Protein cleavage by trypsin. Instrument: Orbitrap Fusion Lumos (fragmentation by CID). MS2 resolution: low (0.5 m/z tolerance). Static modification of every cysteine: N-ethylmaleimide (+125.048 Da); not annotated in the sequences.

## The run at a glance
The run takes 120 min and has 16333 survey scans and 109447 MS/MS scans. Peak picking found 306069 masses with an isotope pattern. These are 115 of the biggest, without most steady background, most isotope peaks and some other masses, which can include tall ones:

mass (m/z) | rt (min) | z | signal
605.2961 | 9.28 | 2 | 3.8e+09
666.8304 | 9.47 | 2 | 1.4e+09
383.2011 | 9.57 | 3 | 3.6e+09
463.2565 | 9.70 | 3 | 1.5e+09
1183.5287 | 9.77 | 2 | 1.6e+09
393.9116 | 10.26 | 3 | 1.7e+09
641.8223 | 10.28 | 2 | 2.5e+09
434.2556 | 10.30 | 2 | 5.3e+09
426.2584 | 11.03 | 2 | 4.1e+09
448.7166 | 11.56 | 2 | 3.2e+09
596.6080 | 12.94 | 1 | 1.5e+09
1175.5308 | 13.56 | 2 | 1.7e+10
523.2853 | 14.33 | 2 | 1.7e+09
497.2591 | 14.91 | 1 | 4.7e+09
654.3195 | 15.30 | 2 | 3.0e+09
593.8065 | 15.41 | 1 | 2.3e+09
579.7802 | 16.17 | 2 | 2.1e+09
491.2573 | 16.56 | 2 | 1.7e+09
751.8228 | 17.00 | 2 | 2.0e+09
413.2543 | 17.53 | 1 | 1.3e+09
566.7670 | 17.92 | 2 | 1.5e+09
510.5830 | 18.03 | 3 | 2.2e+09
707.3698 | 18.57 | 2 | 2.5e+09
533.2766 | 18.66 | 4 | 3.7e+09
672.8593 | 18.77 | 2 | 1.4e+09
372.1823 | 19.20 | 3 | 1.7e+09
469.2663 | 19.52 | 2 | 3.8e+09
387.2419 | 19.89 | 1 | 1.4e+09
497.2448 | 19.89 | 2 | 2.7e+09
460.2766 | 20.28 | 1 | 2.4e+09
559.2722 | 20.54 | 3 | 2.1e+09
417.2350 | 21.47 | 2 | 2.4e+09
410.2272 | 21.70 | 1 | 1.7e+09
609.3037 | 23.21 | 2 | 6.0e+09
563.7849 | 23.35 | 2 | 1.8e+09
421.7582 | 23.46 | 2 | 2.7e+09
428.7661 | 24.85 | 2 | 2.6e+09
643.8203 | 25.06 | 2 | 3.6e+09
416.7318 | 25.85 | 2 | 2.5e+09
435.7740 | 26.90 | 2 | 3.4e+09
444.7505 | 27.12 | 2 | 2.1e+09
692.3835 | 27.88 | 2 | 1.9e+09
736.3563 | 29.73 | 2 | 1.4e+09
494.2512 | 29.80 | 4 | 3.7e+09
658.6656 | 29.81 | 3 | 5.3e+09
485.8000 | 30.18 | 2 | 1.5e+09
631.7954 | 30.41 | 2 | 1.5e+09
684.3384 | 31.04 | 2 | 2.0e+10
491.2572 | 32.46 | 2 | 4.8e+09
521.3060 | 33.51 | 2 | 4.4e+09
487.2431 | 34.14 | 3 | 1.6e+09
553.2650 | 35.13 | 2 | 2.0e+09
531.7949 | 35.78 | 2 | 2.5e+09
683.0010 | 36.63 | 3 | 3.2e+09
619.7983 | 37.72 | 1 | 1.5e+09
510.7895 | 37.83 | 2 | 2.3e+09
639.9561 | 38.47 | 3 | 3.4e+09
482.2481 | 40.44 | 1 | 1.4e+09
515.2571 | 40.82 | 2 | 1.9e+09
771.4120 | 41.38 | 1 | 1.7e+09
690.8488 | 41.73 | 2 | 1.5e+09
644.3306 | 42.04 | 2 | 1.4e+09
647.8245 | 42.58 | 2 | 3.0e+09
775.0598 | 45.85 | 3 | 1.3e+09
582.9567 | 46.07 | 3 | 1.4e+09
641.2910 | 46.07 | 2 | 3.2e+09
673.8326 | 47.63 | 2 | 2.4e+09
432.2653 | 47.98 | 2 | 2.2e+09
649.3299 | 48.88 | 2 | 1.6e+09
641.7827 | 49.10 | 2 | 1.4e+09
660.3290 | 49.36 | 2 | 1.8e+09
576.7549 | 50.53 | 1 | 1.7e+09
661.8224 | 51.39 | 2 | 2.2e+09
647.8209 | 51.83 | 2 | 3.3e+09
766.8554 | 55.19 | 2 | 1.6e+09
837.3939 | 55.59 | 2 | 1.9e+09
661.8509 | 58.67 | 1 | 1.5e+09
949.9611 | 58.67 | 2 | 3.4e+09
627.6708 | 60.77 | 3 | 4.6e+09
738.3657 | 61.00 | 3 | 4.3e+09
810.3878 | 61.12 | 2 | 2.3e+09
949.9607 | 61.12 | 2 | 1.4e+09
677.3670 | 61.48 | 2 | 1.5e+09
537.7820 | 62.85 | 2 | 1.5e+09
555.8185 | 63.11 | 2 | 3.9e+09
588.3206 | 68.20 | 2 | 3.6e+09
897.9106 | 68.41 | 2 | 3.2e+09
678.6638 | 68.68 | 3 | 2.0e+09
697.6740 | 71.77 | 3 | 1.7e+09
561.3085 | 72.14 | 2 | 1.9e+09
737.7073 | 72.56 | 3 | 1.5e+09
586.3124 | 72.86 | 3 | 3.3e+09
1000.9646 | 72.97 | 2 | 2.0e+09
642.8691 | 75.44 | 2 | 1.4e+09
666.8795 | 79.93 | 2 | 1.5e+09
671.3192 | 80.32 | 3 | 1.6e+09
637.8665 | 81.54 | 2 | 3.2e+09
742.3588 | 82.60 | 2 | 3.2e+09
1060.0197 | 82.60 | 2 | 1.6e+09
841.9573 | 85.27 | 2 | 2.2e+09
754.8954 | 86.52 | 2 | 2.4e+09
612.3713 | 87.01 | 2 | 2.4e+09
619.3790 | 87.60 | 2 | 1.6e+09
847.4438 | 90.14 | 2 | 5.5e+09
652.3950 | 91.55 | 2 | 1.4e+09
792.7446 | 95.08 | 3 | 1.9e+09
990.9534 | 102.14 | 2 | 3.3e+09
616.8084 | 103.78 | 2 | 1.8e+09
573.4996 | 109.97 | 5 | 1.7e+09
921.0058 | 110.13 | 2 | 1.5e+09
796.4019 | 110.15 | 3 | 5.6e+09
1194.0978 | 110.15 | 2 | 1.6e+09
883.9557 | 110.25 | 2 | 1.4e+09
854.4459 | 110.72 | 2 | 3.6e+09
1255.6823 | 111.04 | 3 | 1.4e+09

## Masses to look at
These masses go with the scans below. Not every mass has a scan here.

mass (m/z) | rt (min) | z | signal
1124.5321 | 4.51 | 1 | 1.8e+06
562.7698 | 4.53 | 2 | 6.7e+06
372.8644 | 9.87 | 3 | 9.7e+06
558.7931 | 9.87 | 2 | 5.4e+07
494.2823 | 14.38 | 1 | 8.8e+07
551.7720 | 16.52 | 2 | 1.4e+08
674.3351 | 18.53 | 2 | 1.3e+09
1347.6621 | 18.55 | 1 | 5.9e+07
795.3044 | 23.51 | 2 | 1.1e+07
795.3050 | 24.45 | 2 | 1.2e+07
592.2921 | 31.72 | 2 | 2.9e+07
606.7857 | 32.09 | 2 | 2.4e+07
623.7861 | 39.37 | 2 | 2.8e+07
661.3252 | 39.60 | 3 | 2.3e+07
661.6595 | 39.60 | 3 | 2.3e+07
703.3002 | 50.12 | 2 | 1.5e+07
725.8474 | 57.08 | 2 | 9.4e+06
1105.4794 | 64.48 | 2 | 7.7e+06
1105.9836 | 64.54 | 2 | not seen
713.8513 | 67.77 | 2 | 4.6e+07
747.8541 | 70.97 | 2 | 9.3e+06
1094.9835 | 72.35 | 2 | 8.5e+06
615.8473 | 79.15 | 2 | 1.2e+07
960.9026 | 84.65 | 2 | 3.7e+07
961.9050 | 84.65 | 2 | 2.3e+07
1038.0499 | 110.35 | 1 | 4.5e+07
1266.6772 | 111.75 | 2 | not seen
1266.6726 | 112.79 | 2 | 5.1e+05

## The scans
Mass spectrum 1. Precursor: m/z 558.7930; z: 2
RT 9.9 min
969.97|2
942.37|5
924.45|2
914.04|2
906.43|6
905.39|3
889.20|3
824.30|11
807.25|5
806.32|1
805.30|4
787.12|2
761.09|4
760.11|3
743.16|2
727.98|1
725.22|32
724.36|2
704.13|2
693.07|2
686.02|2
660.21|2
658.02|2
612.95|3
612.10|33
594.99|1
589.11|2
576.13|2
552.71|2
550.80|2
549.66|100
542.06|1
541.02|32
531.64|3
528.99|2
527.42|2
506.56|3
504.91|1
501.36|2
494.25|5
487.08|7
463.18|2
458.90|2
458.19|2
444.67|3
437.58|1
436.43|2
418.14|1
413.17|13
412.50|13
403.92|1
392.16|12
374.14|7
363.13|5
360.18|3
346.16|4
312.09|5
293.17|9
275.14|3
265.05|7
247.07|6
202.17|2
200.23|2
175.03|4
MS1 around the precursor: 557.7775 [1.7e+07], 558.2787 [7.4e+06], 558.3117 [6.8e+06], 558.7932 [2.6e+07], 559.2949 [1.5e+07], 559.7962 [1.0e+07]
Fragment assignments: 549.66 precursor-H2O^2 | 612.10 y5 | 541.02 y4 | 725.22 y6 | 412.50 y7^2 | 413.17 y3 | 392.16 b3 | 824.30 y7 | 293.17 b2 | 265.05 a2 | 374.14 b3-H2O | 487.08 b4-H2O | 494.25 y8^2 | 312.09 y2 | 363.13 y6^2 | 942.37 b8 | 175.03 y1 | 805.30 b7 | 275.14 b2-H2O | 612.95 y5 13C | 576.13 b5 | 542.06 y4 13C
Peptide call: EYVLAQTHR
Confidence: confident
Close rivals: none in contention

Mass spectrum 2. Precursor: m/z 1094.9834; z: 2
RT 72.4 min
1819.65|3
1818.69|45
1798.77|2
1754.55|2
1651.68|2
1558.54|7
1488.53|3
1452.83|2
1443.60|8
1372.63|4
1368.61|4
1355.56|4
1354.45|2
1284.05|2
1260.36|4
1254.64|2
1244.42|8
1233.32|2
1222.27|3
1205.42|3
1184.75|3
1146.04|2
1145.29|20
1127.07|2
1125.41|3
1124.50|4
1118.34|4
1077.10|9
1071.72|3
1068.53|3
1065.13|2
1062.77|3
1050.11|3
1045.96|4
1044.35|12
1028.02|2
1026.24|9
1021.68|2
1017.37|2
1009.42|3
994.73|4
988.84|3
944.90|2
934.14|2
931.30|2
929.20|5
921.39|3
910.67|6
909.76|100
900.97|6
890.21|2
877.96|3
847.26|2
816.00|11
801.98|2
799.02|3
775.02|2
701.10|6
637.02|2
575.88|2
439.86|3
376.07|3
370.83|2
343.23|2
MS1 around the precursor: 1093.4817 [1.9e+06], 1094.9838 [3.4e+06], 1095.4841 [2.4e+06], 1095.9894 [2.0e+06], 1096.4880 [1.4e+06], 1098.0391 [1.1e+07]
Fragment assignments: 909.76 y15^2 | 1818.69 y15 | 1145.29 y9 | 1044.35 y8 or b10 | 816.00 y6 | 1026.24 y8-H2O or b10-H2O | 1443.60 y12 | 1244.42 y10 | 1558.54 y13 | 701.10 y5 | 929.20 y7 | 1372.63 y11 | 1260.36 b12 | 1488.53 b14 | 1819.65 y15 13C | 1354.45 y11-H2O | 1798.77 b16 | 1651.68 b15
Peptide call: EAGIPYDAQVTDIDYM(+15.99)EDK
Confidence: confident
Close rivals: none in contention

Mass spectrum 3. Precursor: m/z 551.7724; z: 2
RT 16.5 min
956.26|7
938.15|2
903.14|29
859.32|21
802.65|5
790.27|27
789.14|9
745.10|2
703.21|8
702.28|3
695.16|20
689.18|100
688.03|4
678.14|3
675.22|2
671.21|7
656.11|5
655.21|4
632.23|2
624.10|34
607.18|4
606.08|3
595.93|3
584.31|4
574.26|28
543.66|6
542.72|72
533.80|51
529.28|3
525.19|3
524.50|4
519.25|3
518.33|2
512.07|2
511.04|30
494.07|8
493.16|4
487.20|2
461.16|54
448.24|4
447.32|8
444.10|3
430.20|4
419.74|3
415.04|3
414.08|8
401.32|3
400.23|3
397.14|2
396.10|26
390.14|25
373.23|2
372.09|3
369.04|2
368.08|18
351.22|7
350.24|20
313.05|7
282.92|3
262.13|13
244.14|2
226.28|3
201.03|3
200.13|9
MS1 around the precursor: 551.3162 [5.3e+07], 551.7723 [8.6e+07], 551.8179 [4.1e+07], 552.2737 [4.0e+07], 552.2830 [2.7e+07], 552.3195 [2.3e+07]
Fragment assignments: 689.18 y6 | 542.72 precursor-H2O^2 | 461.16 y4 | 511.04 b5-H2O | 574.26 y5 | 396.10 b4-H2O | 390.14 y3 | 859.32 y8 | 695.16 b7-H2O | 262.13 y2 | 414.08 b4 | 956.26 b9 | 671.21 y6-H2O | 529.28 b5 | 444.10 y4-NH3 | 282.92 b3-H2O | 372.09 y3-H2O | 487.20 y9^2
Peptide call: ENGIDLAQDK
Confidence: confident
Close rivals: none in contention

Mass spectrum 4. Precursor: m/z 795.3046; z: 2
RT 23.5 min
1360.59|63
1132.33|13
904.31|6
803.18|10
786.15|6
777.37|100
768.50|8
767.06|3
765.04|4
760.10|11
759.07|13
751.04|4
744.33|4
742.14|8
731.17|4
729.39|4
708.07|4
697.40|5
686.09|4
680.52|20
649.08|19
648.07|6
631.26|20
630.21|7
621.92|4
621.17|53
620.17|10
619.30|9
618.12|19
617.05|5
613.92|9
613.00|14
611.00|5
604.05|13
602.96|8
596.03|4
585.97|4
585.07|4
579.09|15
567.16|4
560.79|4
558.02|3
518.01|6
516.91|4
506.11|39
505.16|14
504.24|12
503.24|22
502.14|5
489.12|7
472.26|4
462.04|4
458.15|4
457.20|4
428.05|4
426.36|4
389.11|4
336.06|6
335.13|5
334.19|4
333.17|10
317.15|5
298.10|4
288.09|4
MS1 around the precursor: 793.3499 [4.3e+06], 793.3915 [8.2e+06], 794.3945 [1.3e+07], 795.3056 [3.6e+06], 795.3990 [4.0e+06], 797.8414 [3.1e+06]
Fragment assignments: 1360.59 y9 | 680.52 y9^2 | 1132.33 y8 | 803.18 y6 | 489.12 y3 | 904.31 y7 | 617.05 y4 | 458.15 b3 | 686.09 b4
Peptide call: TQCCTGEQCNK
Confidence: confident
Close rivals: none in contention

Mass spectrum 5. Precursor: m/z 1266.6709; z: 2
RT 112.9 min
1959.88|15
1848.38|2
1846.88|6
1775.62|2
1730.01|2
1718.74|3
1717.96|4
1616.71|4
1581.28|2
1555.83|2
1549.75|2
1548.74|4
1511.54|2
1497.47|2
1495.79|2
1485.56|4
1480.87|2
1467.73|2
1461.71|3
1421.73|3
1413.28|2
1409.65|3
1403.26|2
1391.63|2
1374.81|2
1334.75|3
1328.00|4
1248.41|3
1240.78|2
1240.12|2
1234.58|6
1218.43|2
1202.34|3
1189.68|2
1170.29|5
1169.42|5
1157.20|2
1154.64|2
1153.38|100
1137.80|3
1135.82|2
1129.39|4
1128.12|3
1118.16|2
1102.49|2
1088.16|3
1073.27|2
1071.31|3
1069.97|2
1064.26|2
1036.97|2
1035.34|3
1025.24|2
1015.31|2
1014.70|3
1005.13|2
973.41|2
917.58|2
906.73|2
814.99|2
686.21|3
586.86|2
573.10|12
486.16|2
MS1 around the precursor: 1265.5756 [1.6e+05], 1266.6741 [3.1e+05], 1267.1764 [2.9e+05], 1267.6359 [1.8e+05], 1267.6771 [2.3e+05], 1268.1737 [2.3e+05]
Fragment assignments: 1959.88 b20 | 573.10 y5 | 1234.58 y11 | 1548.74 y14 | 1717.96 b18 | 1461.71 y13 | 1409.65 b15-NH3 | 1071.31 b12 | 1035.34 y9 | 1775.62 y17 | 1480.87 b16-NH3 | 1549.75 y14 13C
Peptide call: LMVTAAVAGGISNIQAGYEIPELSK
Confidence: fairly confident
Close rivals: none in contention

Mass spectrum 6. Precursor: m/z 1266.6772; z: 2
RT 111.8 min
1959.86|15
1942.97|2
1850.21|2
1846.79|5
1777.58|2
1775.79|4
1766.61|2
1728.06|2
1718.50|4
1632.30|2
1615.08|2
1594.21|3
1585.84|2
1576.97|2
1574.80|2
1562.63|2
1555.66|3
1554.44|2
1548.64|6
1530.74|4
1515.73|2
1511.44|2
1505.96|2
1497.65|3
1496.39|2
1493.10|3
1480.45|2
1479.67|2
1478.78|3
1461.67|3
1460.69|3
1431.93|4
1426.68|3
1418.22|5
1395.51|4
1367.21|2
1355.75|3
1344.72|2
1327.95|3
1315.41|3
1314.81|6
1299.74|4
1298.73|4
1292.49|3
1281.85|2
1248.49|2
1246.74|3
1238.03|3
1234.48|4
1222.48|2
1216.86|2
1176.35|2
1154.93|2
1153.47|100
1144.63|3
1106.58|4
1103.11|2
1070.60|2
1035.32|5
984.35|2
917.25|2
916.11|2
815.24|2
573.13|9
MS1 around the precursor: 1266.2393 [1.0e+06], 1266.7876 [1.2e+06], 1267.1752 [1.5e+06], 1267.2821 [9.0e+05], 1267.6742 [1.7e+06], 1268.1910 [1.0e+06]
The same precursor as scan 5. Shared peaks include that scan's b20, y5, y9, y11, y14 and y17.
Fragment assignments: 1959.86 b20 | 573.13 y5 | 1548.64 y14 | 1035.32 y9 | 1106.58 y10 | 1775.79 y17 | 1234.48 y11 | 1530.74 y14-H2O | 1144.63 y23^2 | 1497.65 b16 | 1426.68 b15 | 815.24 y7 | 984.35 b11
Peptide call: LMVTAAVAGGISNIQAGYEIPELSK
Confidence: confident
Close rivals: none in contention

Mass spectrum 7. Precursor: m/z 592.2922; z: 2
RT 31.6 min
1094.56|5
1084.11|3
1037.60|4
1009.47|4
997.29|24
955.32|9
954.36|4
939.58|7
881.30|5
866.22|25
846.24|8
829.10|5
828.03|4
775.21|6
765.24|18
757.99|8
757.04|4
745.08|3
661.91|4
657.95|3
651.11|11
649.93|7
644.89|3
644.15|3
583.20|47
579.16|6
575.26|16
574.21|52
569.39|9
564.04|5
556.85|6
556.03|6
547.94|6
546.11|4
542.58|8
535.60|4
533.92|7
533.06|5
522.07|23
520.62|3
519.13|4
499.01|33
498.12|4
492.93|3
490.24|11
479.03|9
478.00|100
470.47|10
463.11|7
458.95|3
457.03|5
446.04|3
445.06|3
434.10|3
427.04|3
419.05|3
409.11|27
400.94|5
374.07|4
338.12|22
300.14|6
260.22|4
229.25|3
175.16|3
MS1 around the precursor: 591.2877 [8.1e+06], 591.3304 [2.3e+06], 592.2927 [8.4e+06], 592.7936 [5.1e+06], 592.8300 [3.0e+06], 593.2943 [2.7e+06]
Fragment assignments: 583.20 precursor-H2O^2 | 499.01 y8^2 | 409.11 y3 | 866.22 y7 | 997.29 y8 | 522.07 y4 | 338.12 y2 | 765.24 y6 | 651.11 y5 | 490.24 y8-H2O^2 | 542.58 y9^2 | 846.24 b8 | 775.21 b7 | 533.06 b5 | 400.94 b4-H2O | 1009.47 b9 | 419.05 b4 | 644.15 b6-H2O | 175.16 y1
Peptide call: VSMTNELAYR
Confidence: confident
Close rivals: none in contention

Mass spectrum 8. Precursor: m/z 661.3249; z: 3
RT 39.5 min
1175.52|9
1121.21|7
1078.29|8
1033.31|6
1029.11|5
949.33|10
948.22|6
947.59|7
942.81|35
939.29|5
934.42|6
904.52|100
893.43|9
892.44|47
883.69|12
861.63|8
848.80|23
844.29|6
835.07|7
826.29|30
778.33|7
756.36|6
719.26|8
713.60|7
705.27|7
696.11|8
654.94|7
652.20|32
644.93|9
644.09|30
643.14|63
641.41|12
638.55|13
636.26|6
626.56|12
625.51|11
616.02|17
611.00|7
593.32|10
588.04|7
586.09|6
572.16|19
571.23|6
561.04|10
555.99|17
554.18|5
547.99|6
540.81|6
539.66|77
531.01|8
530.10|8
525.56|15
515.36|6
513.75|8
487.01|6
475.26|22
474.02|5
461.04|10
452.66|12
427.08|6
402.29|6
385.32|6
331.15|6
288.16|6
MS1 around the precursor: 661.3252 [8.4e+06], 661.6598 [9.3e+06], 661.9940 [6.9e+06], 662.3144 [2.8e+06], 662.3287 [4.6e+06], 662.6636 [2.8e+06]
Fragment assignments: 904.52 y8 | 539.66 b9^2 | 892.44 y15^2 | 942.81 y16^2 | 826.29 b14^2 | 475.26 b8^2 | 452.66 y8^2 | 949.33 b8 | 593.32 y5 | 1175.52 b10 | 778.33 y13^2 | 427.08 b4 | 331.15 y3
Peptide call: PTNNEQQHEPLTFDAIK
Confidence: confident
Close rivals: none in contention

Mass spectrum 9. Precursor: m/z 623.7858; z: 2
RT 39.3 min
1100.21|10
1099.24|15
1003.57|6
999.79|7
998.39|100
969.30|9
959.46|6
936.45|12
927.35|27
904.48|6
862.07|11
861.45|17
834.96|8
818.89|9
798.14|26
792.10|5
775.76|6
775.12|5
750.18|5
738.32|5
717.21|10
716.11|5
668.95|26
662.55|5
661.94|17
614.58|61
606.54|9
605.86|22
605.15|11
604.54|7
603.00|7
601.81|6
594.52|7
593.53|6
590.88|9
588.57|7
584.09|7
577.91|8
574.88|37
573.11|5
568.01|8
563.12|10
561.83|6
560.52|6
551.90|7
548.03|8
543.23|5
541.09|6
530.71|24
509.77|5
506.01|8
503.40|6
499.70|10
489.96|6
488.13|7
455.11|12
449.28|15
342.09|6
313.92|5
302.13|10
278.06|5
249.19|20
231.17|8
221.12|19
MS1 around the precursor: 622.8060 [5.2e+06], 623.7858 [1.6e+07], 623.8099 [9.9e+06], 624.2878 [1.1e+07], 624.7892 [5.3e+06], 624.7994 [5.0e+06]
Fragment assignments: 998.39 y8 | 614.58 precursor-H2O^2 | 927.35 y7 | 798.14 y6 | 249.19 b2 | 221.12 a2 | 449.28 b4 | 1099.24 y9 | 499.70 y8^2 | 302.13 b3-H2O | 969.30 b8 | 577.91 b5 | 231.17 b2-H2O | 506.01 y4 | 488.13 y4-H2O | 278.06 y2
Peptide call: FTAEEYEVMK
Confidence: confident
Close rivals: none in contention

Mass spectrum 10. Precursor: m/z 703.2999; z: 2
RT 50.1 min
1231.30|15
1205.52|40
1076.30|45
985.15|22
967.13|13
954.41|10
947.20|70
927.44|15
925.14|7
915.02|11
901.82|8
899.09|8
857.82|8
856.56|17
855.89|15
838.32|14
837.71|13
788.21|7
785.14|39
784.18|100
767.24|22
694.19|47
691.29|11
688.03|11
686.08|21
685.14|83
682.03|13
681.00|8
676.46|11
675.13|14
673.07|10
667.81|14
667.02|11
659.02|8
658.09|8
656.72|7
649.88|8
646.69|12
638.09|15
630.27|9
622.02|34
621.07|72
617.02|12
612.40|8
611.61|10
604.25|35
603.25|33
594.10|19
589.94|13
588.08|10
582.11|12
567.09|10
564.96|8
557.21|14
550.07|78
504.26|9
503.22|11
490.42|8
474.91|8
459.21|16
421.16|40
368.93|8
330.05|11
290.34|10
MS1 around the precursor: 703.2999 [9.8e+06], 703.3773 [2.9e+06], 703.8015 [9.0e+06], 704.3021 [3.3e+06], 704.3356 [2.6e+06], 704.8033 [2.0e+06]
Fragment assignments: 784.18 y6 | 550.07 y4 | 621.07 y5 | 947.20 y7 | 694.19 precursor-H2O^2 | 1076.30 y8 | 1205.52 y9 | 421.16 y3 | 603.25 y9^2 | 985.15 b8 | 767.24 b6-H2O or y6-NH3 | 594.10 a5 or y9-H2O^2 | 459.21 b4 | 1231.30 b10 | 838.32 b7-H2O | 967.13 b8-H2O | 330.05 b3
Peptide call: SLEEYYAEMDR
Confidence: confident
Close rivals: none in contention

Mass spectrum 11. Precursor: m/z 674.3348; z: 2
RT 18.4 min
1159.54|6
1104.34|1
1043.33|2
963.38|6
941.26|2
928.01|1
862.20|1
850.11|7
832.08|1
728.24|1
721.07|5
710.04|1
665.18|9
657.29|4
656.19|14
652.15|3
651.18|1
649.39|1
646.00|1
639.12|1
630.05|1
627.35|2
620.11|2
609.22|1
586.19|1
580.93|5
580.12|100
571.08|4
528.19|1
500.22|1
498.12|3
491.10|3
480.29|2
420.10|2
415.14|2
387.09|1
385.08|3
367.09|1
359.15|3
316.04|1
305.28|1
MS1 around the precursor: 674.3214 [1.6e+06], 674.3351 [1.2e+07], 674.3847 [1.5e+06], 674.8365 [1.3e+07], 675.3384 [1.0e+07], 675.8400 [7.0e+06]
Fragment assignments: 580.12 y11^2 | 665.18 precursor-H2O^2 | 850.11 y8 | 963.38 y9 | 1159.54 y11 | 721.07 y7 | 571.08 y11-H2O^2 | 385.08 b4 | 498.12 b5 | 491.10 y5 | 620.11 y6 | 420.10 y4 | 1043.33 b10 | 728.24 b7
Peptide call: STPVIETEADTGK
Confidence: confident
Close rivals: none in contention

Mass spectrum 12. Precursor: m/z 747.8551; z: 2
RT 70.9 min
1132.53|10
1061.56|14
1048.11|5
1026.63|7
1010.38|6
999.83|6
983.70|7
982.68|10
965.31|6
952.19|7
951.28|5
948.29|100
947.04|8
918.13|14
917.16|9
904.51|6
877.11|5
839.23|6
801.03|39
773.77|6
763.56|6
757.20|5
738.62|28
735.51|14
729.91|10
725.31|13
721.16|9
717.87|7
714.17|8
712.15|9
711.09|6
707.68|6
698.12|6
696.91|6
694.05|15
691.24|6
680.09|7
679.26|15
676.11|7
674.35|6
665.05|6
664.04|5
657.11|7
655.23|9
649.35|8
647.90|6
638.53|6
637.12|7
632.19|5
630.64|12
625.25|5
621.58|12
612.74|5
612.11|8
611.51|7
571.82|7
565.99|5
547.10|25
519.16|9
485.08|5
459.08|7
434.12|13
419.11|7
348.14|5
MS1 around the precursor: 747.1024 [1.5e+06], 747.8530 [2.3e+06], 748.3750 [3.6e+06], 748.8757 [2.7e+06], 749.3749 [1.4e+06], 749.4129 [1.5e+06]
Fragment assignments: 948.29 y7 | 801.03 y6 | 738.62 precursor-H2O^2 | 547.10 b5 | 694.05 b6 | 1061.56 y8 | 434.12 b4 | 630.64 y10^2 | 1132.53 y9 | 519.16 a5 | 714.17 y5 | 1010.38 b9 | 485.08 y3
Peptide call: YAQAIFSNDYFR
Confidence: fairly confident
Close rivals: none in contention

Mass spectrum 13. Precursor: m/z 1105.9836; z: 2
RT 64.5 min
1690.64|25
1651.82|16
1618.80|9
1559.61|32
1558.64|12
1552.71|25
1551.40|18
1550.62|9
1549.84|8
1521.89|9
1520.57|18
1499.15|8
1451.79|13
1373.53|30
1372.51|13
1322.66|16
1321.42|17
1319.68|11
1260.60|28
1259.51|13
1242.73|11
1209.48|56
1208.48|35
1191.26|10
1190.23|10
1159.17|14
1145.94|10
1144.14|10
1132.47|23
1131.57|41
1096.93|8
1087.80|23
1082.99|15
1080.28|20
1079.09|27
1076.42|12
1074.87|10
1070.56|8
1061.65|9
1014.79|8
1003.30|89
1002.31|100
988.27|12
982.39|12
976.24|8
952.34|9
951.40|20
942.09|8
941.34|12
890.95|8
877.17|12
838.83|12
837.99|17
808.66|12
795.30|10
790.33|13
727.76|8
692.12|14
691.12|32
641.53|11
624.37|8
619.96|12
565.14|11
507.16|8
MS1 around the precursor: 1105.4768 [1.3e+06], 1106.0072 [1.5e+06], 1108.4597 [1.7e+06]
Fragment assignments: 1002.31 y9 | 1131.57 y10 | 1208.48 b10 | 691.12 y6 | 1132.47 y10 13C | 951.40 b8 | 837.99 b7 | 692.12 y6 13C | 1372.51 y12 | 790.33 y7 | 1259.51 y11 | 1558.64 y14 | 619.96 y5 | 952.34 b8 13C | 624.37 a5
Peptide call: YEEVMGELQEPDVANDTDR via the M+1 peak
Confidence: fairly confident
Close rivals: none in contention

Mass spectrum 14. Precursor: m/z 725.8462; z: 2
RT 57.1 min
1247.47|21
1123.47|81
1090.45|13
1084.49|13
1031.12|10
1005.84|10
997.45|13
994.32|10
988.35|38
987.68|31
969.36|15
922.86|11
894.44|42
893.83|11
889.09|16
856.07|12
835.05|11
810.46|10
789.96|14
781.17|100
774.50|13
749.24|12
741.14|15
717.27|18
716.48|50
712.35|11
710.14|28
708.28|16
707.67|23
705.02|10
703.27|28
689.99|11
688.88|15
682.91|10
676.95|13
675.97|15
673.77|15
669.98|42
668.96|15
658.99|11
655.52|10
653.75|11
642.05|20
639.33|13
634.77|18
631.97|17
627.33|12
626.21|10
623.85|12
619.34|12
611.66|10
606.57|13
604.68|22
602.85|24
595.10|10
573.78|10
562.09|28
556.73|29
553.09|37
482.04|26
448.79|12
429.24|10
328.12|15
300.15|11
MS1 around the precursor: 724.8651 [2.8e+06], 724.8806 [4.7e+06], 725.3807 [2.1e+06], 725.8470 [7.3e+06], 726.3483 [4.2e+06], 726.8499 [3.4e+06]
Fragment assignments: 781.17 y7 | 1123.47 y10 | 716.48 precursor-H2O^2 | 894.44 y8 | 669.98 b5 | 553.09 y10-H2O^2 | 710.14 y6 | 562.09 y10^2 | 482.04 y4 | 1247.47 b10 | 741.14 b6 | 969.36 b8 | 328.12 b2 | 1084.49 b9 | 856.07 b7 | 595.10 y5
Peptide call: VCTQIADIDYGK
Confidence: confident
Close rivals: none in contention

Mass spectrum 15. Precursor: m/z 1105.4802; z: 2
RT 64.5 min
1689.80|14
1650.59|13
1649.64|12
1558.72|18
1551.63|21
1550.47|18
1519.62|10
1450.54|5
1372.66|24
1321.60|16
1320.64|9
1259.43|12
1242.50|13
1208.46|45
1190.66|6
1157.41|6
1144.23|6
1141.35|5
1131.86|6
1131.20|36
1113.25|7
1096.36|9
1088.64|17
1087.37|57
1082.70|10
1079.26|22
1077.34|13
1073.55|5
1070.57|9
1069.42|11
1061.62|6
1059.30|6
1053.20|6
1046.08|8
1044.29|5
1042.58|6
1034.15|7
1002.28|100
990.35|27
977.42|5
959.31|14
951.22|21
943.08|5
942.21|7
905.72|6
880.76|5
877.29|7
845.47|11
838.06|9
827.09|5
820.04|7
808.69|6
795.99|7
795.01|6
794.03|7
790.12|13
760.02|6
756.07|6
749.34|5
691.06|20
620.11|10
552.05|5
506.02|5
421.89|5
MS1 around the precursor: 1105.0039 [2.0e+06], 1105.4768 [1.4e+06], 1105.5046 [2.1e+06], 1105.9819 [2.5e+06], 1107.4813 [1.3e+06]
Fragment assignments: 1002.28 y9 | 1208.46 b10 | 1131.20 y10 | 1372.66 y12 | 1079.26 b9 | 951.22 b8 | 691.06 y6 or b6-H2O | 1558.72 y14 | 959.31 y17^2 | 1689.80 y15 | 1242.50 y11-NH3 | 790.12 y7 | 1259.43 y11 | 845.47 y15^2 | 620.11 y5 | 1519.62 b13 | 1096.36 precursor-H2O^2 | 838.06 b7 | 820.04 b7-H2O | 1113.25 y10-H2O | 506.02 y4 | 421.89 b3
Peptide call: YEEVMGELQEPDVANDTDR
Confidence: confident
Close rivals: none in contention

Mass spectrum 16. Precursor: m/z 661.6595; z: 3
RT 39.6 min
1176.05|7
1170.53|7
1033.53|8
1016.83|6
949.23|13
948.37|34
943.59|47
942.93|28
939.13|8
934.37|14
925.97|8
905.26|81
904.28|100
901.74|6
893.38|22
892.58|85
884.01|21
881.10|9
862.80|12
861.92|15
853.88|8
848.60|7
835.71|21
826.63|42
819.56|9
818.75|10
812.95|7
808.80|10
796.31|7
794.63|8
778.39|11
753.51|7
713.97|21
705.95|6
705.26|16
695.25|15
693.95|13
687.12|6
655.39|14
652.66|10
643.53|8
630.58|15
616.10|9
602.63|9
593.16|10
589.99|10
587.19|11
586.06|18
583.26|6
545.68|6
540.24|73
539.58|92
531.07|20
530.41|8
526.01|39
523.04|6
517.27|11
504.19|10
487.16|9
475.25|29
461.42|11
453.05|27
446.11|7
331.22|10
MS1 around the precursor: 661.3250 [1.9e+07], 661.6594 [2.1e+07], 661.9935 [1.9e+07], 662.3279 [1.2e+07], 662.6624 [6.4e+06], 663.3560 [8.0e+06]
Fragment assignments: 904.28 y8 | 539.58 b9^2 | 892.58 y15^2 | 826.63 b14^2 | 475.25 b8^2 | 942.93 y16^2 | 453.05 y8^2 | 835.71 y14^2 | 713.97 y12^2 | 586.06 y10^2 | 861.92 b15^2 | 695.25 b12^2 | 655.39 precursor-H2O^3 | 778.39 y13^2 | 517.27 y9^2 | 593.16 y5 | 331.22 y3 | 1033.53 y9 | 1170.53 y10 | 446.11 y4
Peptide call: PTNNEQQHEPLTFDAIK via the M+1 peak
Confidence: confident
Close rivals: none in contention

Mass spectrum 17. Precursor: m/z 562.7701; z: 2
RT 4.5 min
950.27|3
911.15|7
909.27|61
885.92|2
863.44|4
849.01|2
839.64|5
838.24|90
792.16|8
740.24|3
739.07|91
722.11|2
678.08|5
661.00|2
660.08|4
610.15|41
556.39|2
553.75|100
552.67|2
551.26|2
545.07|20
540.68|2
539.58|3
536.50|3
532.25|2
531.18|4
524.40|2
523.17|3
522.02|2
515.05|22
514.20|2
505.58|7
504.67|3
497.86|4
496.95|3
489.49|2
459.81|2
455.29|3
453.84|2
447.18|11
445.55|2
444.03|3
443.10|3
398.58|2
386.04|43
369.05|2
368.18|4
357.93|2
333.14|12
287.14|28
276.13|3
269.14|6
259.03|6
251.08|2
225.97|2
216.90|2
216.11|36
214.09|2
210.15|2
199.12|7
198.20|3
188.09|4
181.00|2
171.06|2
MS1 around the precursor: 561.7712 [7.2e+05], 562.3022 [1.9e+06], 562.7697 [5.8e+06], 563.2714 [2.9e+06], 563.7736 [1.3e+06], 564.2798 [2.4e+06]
Fragment assignments: 553.75 precursor-H2O^2 | 739.07 y6 | 838.24 y7 | 909.27 y8 | 386.04 b4 | 610.15 y5 | 216.11 b2 | 287.14 b3 | 515.05 b5 | 333.14 y3 | 447.18 y4 | 792.16 b7 | 678.08 b6 | 660.08 b6-H2O | 188.09 a2 | 368.18 b4-H2O | 950.27 b9 | 276.13 y2 | 740.24 y6 13C
Peptide call: NTAVEYNGTR
Confidence: confident
Close rivals: none in contention

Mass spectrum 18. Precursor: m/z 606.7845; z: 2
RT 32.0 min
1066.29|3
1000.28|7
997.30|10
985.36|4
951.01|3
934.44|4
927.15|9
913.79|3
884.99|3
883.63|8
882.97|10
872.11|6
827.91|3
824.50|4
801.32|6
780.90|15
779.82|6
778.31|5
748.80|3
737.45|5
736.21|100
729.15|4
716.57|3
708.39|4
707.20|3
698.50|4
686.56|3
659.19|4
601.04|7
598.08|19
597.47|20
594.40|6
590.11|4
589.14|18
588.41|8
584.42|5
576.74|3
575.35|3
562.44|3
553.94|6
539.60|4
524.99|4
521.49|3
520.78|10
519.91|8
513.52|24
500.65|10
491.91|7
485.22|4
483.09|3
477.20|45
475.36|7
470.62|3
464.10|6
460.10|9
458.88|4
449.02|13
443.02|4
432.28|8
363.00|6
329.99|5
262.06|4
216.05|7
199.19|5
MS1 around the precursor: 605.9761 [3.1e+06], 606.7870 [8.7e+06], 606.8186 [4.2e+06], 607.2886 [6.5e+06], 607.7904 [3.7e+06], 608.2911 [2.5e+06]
Fragment assignments: 736.21 y6 | 477.20 b4 | 597.47 precursor-H2O^2 | 449.02 a4 | 997.30 y8 | 460.10 b4-NH3 | 883.63 y7 | 216.05 b2 | 363.00 y3 | 329.99 b3 | 934.44 b8-NH3 | 262.06 y2
Peptide call: TNNFPEFTSR
Confidence: leaning
Close rivals: none in contention

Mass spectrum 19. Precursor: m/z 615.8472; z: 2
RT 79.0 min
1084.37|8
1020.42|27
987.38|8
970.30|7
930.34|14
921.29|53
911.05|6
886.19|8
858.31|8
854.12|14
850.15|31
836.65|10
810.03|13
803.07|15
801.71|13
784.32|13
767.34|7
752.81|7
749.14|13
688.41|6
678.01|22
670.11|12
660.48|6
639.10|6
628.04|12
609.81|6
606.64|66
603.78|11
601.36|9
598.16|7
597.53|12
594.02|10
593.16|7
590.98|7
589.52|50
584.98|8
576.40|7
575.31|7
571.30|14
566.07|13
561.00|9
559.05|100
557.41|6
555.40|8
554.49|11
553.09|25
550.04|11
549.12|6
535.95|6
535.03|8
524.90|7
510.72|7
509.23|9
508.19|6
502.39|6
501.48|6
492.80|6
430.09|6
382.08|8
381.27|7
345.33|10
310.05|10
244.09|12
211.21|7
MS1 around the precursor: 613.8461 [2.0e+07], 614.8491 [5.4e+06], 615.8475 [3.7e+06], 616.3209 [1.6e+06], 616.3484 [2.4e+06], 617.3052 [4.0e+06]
Fragment assignments: 559.05 y10^2 | 606.64 precursor-H2O^2 | 921.29 y8 | 850.15 y7 | 1020.42 y9 | 553.09 b6 | 678.01 y5 | 749.14 y6 | 244.09 y2 | 310.05 b3 | 886.19 b8 | 535.03 b6-H2O | 987.38 b9 | 858.31 a8 | 1084.37 b10 | 510.72 y9^2
Peptide call: LPVATAFWTPK
Confidence: confident
Close rivals: none in contention

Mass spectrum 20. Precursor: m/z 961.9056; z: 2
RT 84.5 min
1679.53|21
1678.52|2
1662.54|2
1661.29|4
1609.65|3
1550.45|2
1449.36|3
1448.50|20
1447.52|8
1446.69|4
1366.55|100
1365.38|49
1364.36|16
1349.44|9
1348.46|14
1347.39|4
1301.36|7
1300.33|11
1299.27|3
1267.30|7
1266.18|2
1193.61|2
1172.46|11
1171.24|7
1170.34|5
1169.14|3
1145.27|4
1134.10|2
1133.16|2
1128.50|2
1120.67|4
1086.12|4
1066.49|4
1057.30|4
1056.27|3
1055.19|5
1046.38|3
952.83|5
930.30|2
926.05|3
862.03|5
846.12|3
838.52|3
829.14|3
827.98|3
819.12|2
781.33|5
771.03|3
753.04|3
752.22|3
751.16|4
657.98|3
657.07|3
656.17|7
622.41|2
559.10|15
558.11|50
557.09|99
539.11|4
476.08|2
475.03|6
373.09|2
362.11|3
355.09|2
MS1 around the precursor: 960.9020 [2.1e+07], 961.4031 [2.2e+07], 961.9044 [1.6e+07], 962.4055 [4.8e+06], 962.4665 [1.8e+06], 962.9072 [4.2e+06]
Fragment assignments: 557.09 y5 | 1365.38 b11 | 1300.33 y11 | 1447.52 y12 | 1301.36 y11 13C | 656.17 y6 | 1171.24 y10 | 475.03 b4 | 539.11 y5-H2O | 1347.39 b11-H2O | 751.16 b6 | 657.07 y6 13C | 355.09 y3-H2O | 1266.18 b10 | 1133.16 b9-H2O | 476.08 b4 13C | 1678.52 b14 | 373.09 y3
Peptide call: DDMIFEDCGN(+0.98)VPSEPK via the M+1 peak
Confidence: leaning
Close rivals: DDMIFEDCGNVPSEPK via the M+2 peak - doubtful
Either deamidation, or the instrument picked a heavier isotope.

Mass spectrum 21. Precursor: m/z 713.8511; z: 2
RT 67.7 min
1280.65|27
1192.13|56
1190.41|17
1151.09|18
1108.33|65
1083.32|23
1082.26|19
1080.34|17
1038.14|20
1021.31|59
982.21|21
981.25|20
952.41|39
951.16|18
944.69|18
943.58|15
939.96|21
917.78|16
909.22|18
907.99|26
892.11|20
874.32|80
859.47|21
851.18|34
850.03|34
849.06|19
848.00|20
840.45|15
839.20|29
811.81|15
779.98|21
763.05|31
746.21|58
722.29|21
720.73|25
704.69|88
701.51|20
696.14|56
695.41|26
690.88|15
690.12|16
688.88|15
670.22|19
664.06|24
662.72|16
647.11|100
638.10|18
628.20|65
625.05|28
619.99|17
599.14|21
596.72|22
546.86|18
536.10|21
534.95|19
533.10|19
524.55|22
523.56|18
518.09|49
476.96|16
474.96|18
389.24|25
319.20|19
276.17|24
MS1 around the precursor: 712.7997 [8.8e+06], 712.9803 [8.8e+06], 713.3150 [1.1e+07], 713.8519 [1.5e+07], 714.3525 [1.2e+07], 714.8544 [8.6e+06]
Fragment assignments: 647.11 y5 | 704.69 precursor-H2O^2 | 874.32 y7 | 628.20 y10^2 | 1108.33 y9 | 1021.31 y8 | 746.21 y6 | 518.09 y4 | 664.06 b6-NH3 | 536.10 b5-NH3 | 1038.14 b9 | 892.11 b8-NH3
Peptide call: GNFSFQVEEITR
Confidence: confident
Close rivals: none in contention

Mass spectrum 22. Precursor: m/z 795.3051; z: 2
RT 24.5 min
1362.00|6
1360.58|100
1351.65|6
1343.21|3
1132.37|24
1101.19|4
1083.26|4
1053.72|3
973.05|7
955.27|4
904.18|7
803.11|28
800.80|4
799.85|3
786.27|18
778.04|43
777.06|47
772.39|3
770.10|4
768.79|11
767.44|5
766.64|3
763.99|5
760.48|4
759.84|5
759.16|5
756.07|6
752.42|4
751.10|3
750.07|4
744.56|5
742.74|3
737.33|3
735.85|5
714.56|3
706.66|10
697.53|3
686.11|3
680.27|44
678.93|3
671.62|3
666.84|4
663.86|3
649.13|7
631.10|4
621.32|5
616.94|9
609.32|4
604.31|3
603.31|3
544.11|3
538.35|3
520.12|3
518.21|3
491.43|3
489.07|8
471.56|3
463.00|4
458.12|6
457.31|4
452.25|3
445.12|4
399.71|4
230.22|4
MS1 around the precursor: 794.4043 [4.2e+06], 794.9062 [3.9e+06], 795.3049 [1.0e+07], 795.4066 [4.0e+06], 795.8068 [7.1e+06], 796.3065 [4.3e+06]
Same precursor as scan 4. The peaks in common include that scan's b4, y3, y4, y6, y7, y8, y9 and y9^2.
Fragment assignments: 1360.58 y9 | 680.27 y9^2 | 803.11 y6 | 1132.37 y8 | 786.27 precursor-H2O^2 | 616.94 y4 | 489.07 y3 | 904.18 y7 | 973.05 b7 | 458.12 b3 | 759.16 a5 | 770.10 b5-NH3 | 1101.19 b8 | 955.27 b7-H2O | 1083.26 b8-H2O | 686.11 b4
Peptide call: TQCCTGEQCNK
Confidence: confident
Close rivals: none in contention

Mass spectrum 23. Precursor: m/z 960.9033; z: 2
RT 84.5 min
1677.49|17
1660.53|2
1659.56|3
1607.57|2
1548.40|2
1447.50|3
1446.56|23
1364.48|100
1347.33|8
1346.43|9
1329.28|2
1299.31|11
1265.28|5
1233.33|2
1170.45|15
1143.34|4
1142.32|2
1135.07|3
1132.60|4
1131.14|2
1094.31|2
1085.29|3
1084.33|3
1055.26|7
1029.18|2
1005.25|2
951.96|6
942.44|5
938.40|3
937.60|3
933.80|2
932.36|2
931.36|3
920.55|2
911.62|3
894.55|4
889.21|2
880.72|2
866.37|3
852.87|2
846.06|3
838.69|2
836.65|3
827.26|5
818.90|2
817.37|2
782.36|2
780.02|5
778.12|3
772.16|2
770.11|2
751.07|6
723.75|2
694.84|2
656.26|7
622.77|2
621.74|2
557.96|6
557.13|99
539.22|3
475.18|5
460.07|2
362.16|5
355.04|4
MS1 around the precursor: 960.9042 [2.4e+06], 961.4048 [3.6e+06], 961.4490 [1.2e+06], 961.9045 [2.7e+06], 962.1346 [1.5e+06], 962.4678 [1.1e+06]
Fragment assignments: 1364.48 b11 | 557.13 y5 | 1446.56 y12 | 1677.49 b14 | 1170.45 y10 | 1299.31 y11 | 1346.43 b11-H2O | 656.26 y6 | 1055.26 y9 | 751.07 b6 | 951.96 precursor-H2O^2 | 557.96 y5 13C | 1265.28 b10 | 475.18 b4 | 827.26 y8 | 362.16 b3 | 355.04 y3-H2O | 1659.56 b14-H2O | 866.37 b7 | 539.22 y5-H2O | 1447.50 y12 13C | 1094.31 b8 | 460.07 y4 | 770.11 y7 | 1548.40 b13
Peptide call: DDMIFEDCGNVPSEPK
Confidence: confident
Close rivals: none in contention

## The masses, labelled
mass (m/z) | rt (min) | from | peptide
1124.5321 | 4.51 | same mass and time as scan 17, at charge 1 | NTAVEYNGTR
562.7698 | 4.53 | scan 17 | NTAVEYNGTR
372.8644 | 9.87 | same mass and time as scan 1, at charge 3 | EYVLAQTHR
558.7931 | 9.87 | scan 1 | EYVLAQTHR
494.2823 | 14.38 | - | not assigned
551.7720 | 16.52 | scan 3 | ENGIDLAQDK
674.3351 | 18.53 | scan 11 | STPVIETEADTGK
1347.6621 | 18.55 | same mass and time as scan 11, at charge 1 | STPVIETEADTGK
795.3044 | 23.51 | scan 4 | TQCCTGEQCNK
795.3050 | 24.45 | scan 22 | TQCCTGEQCNK
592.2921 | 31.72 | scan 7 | VSMTNELAYR
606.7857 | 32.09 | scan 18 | TNNFPEFTSR (uncertain)
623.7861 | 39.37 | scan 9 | FTAEEYEVMK
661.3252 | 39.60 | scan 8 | PTNNEQQHEPLTFDAIK
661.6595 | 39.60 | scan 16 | PTNNEQQHEPLTFDAIK via the M+1 peak
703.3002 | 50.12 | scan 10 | SLEEYYAEMDR
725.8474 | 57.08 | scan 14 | VCTQIADIDYGK
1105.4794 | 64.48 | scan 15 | YEEVMGELQEPDVANDTDR
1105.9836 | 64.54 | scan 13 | YEEVMGELQEPDVANDTDR via the M+1 peak
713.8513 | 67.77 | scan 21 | GNFSFQVEEITR
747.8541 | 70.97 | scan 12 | YAQAIFSNDYFR
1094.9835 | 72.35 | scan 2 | EAGIPYDAQVTDIDYM(+15.99)EDK
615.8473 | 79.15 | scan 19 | LPVATAFWTPK
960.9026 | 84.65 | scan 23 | DDMIFEDCGNVPSEPK
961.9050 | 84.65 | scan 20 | DDMIFEDCGN(+0.98)VPSEPK via the M+1 peak (uncertain)
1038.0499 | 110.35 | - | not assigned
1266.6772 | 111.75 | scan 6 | LMVTAAVAGGISNIQAGYEIPELSK
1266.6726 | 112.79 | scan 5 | LMVTAAVAGGISNIQAGYEIPELSK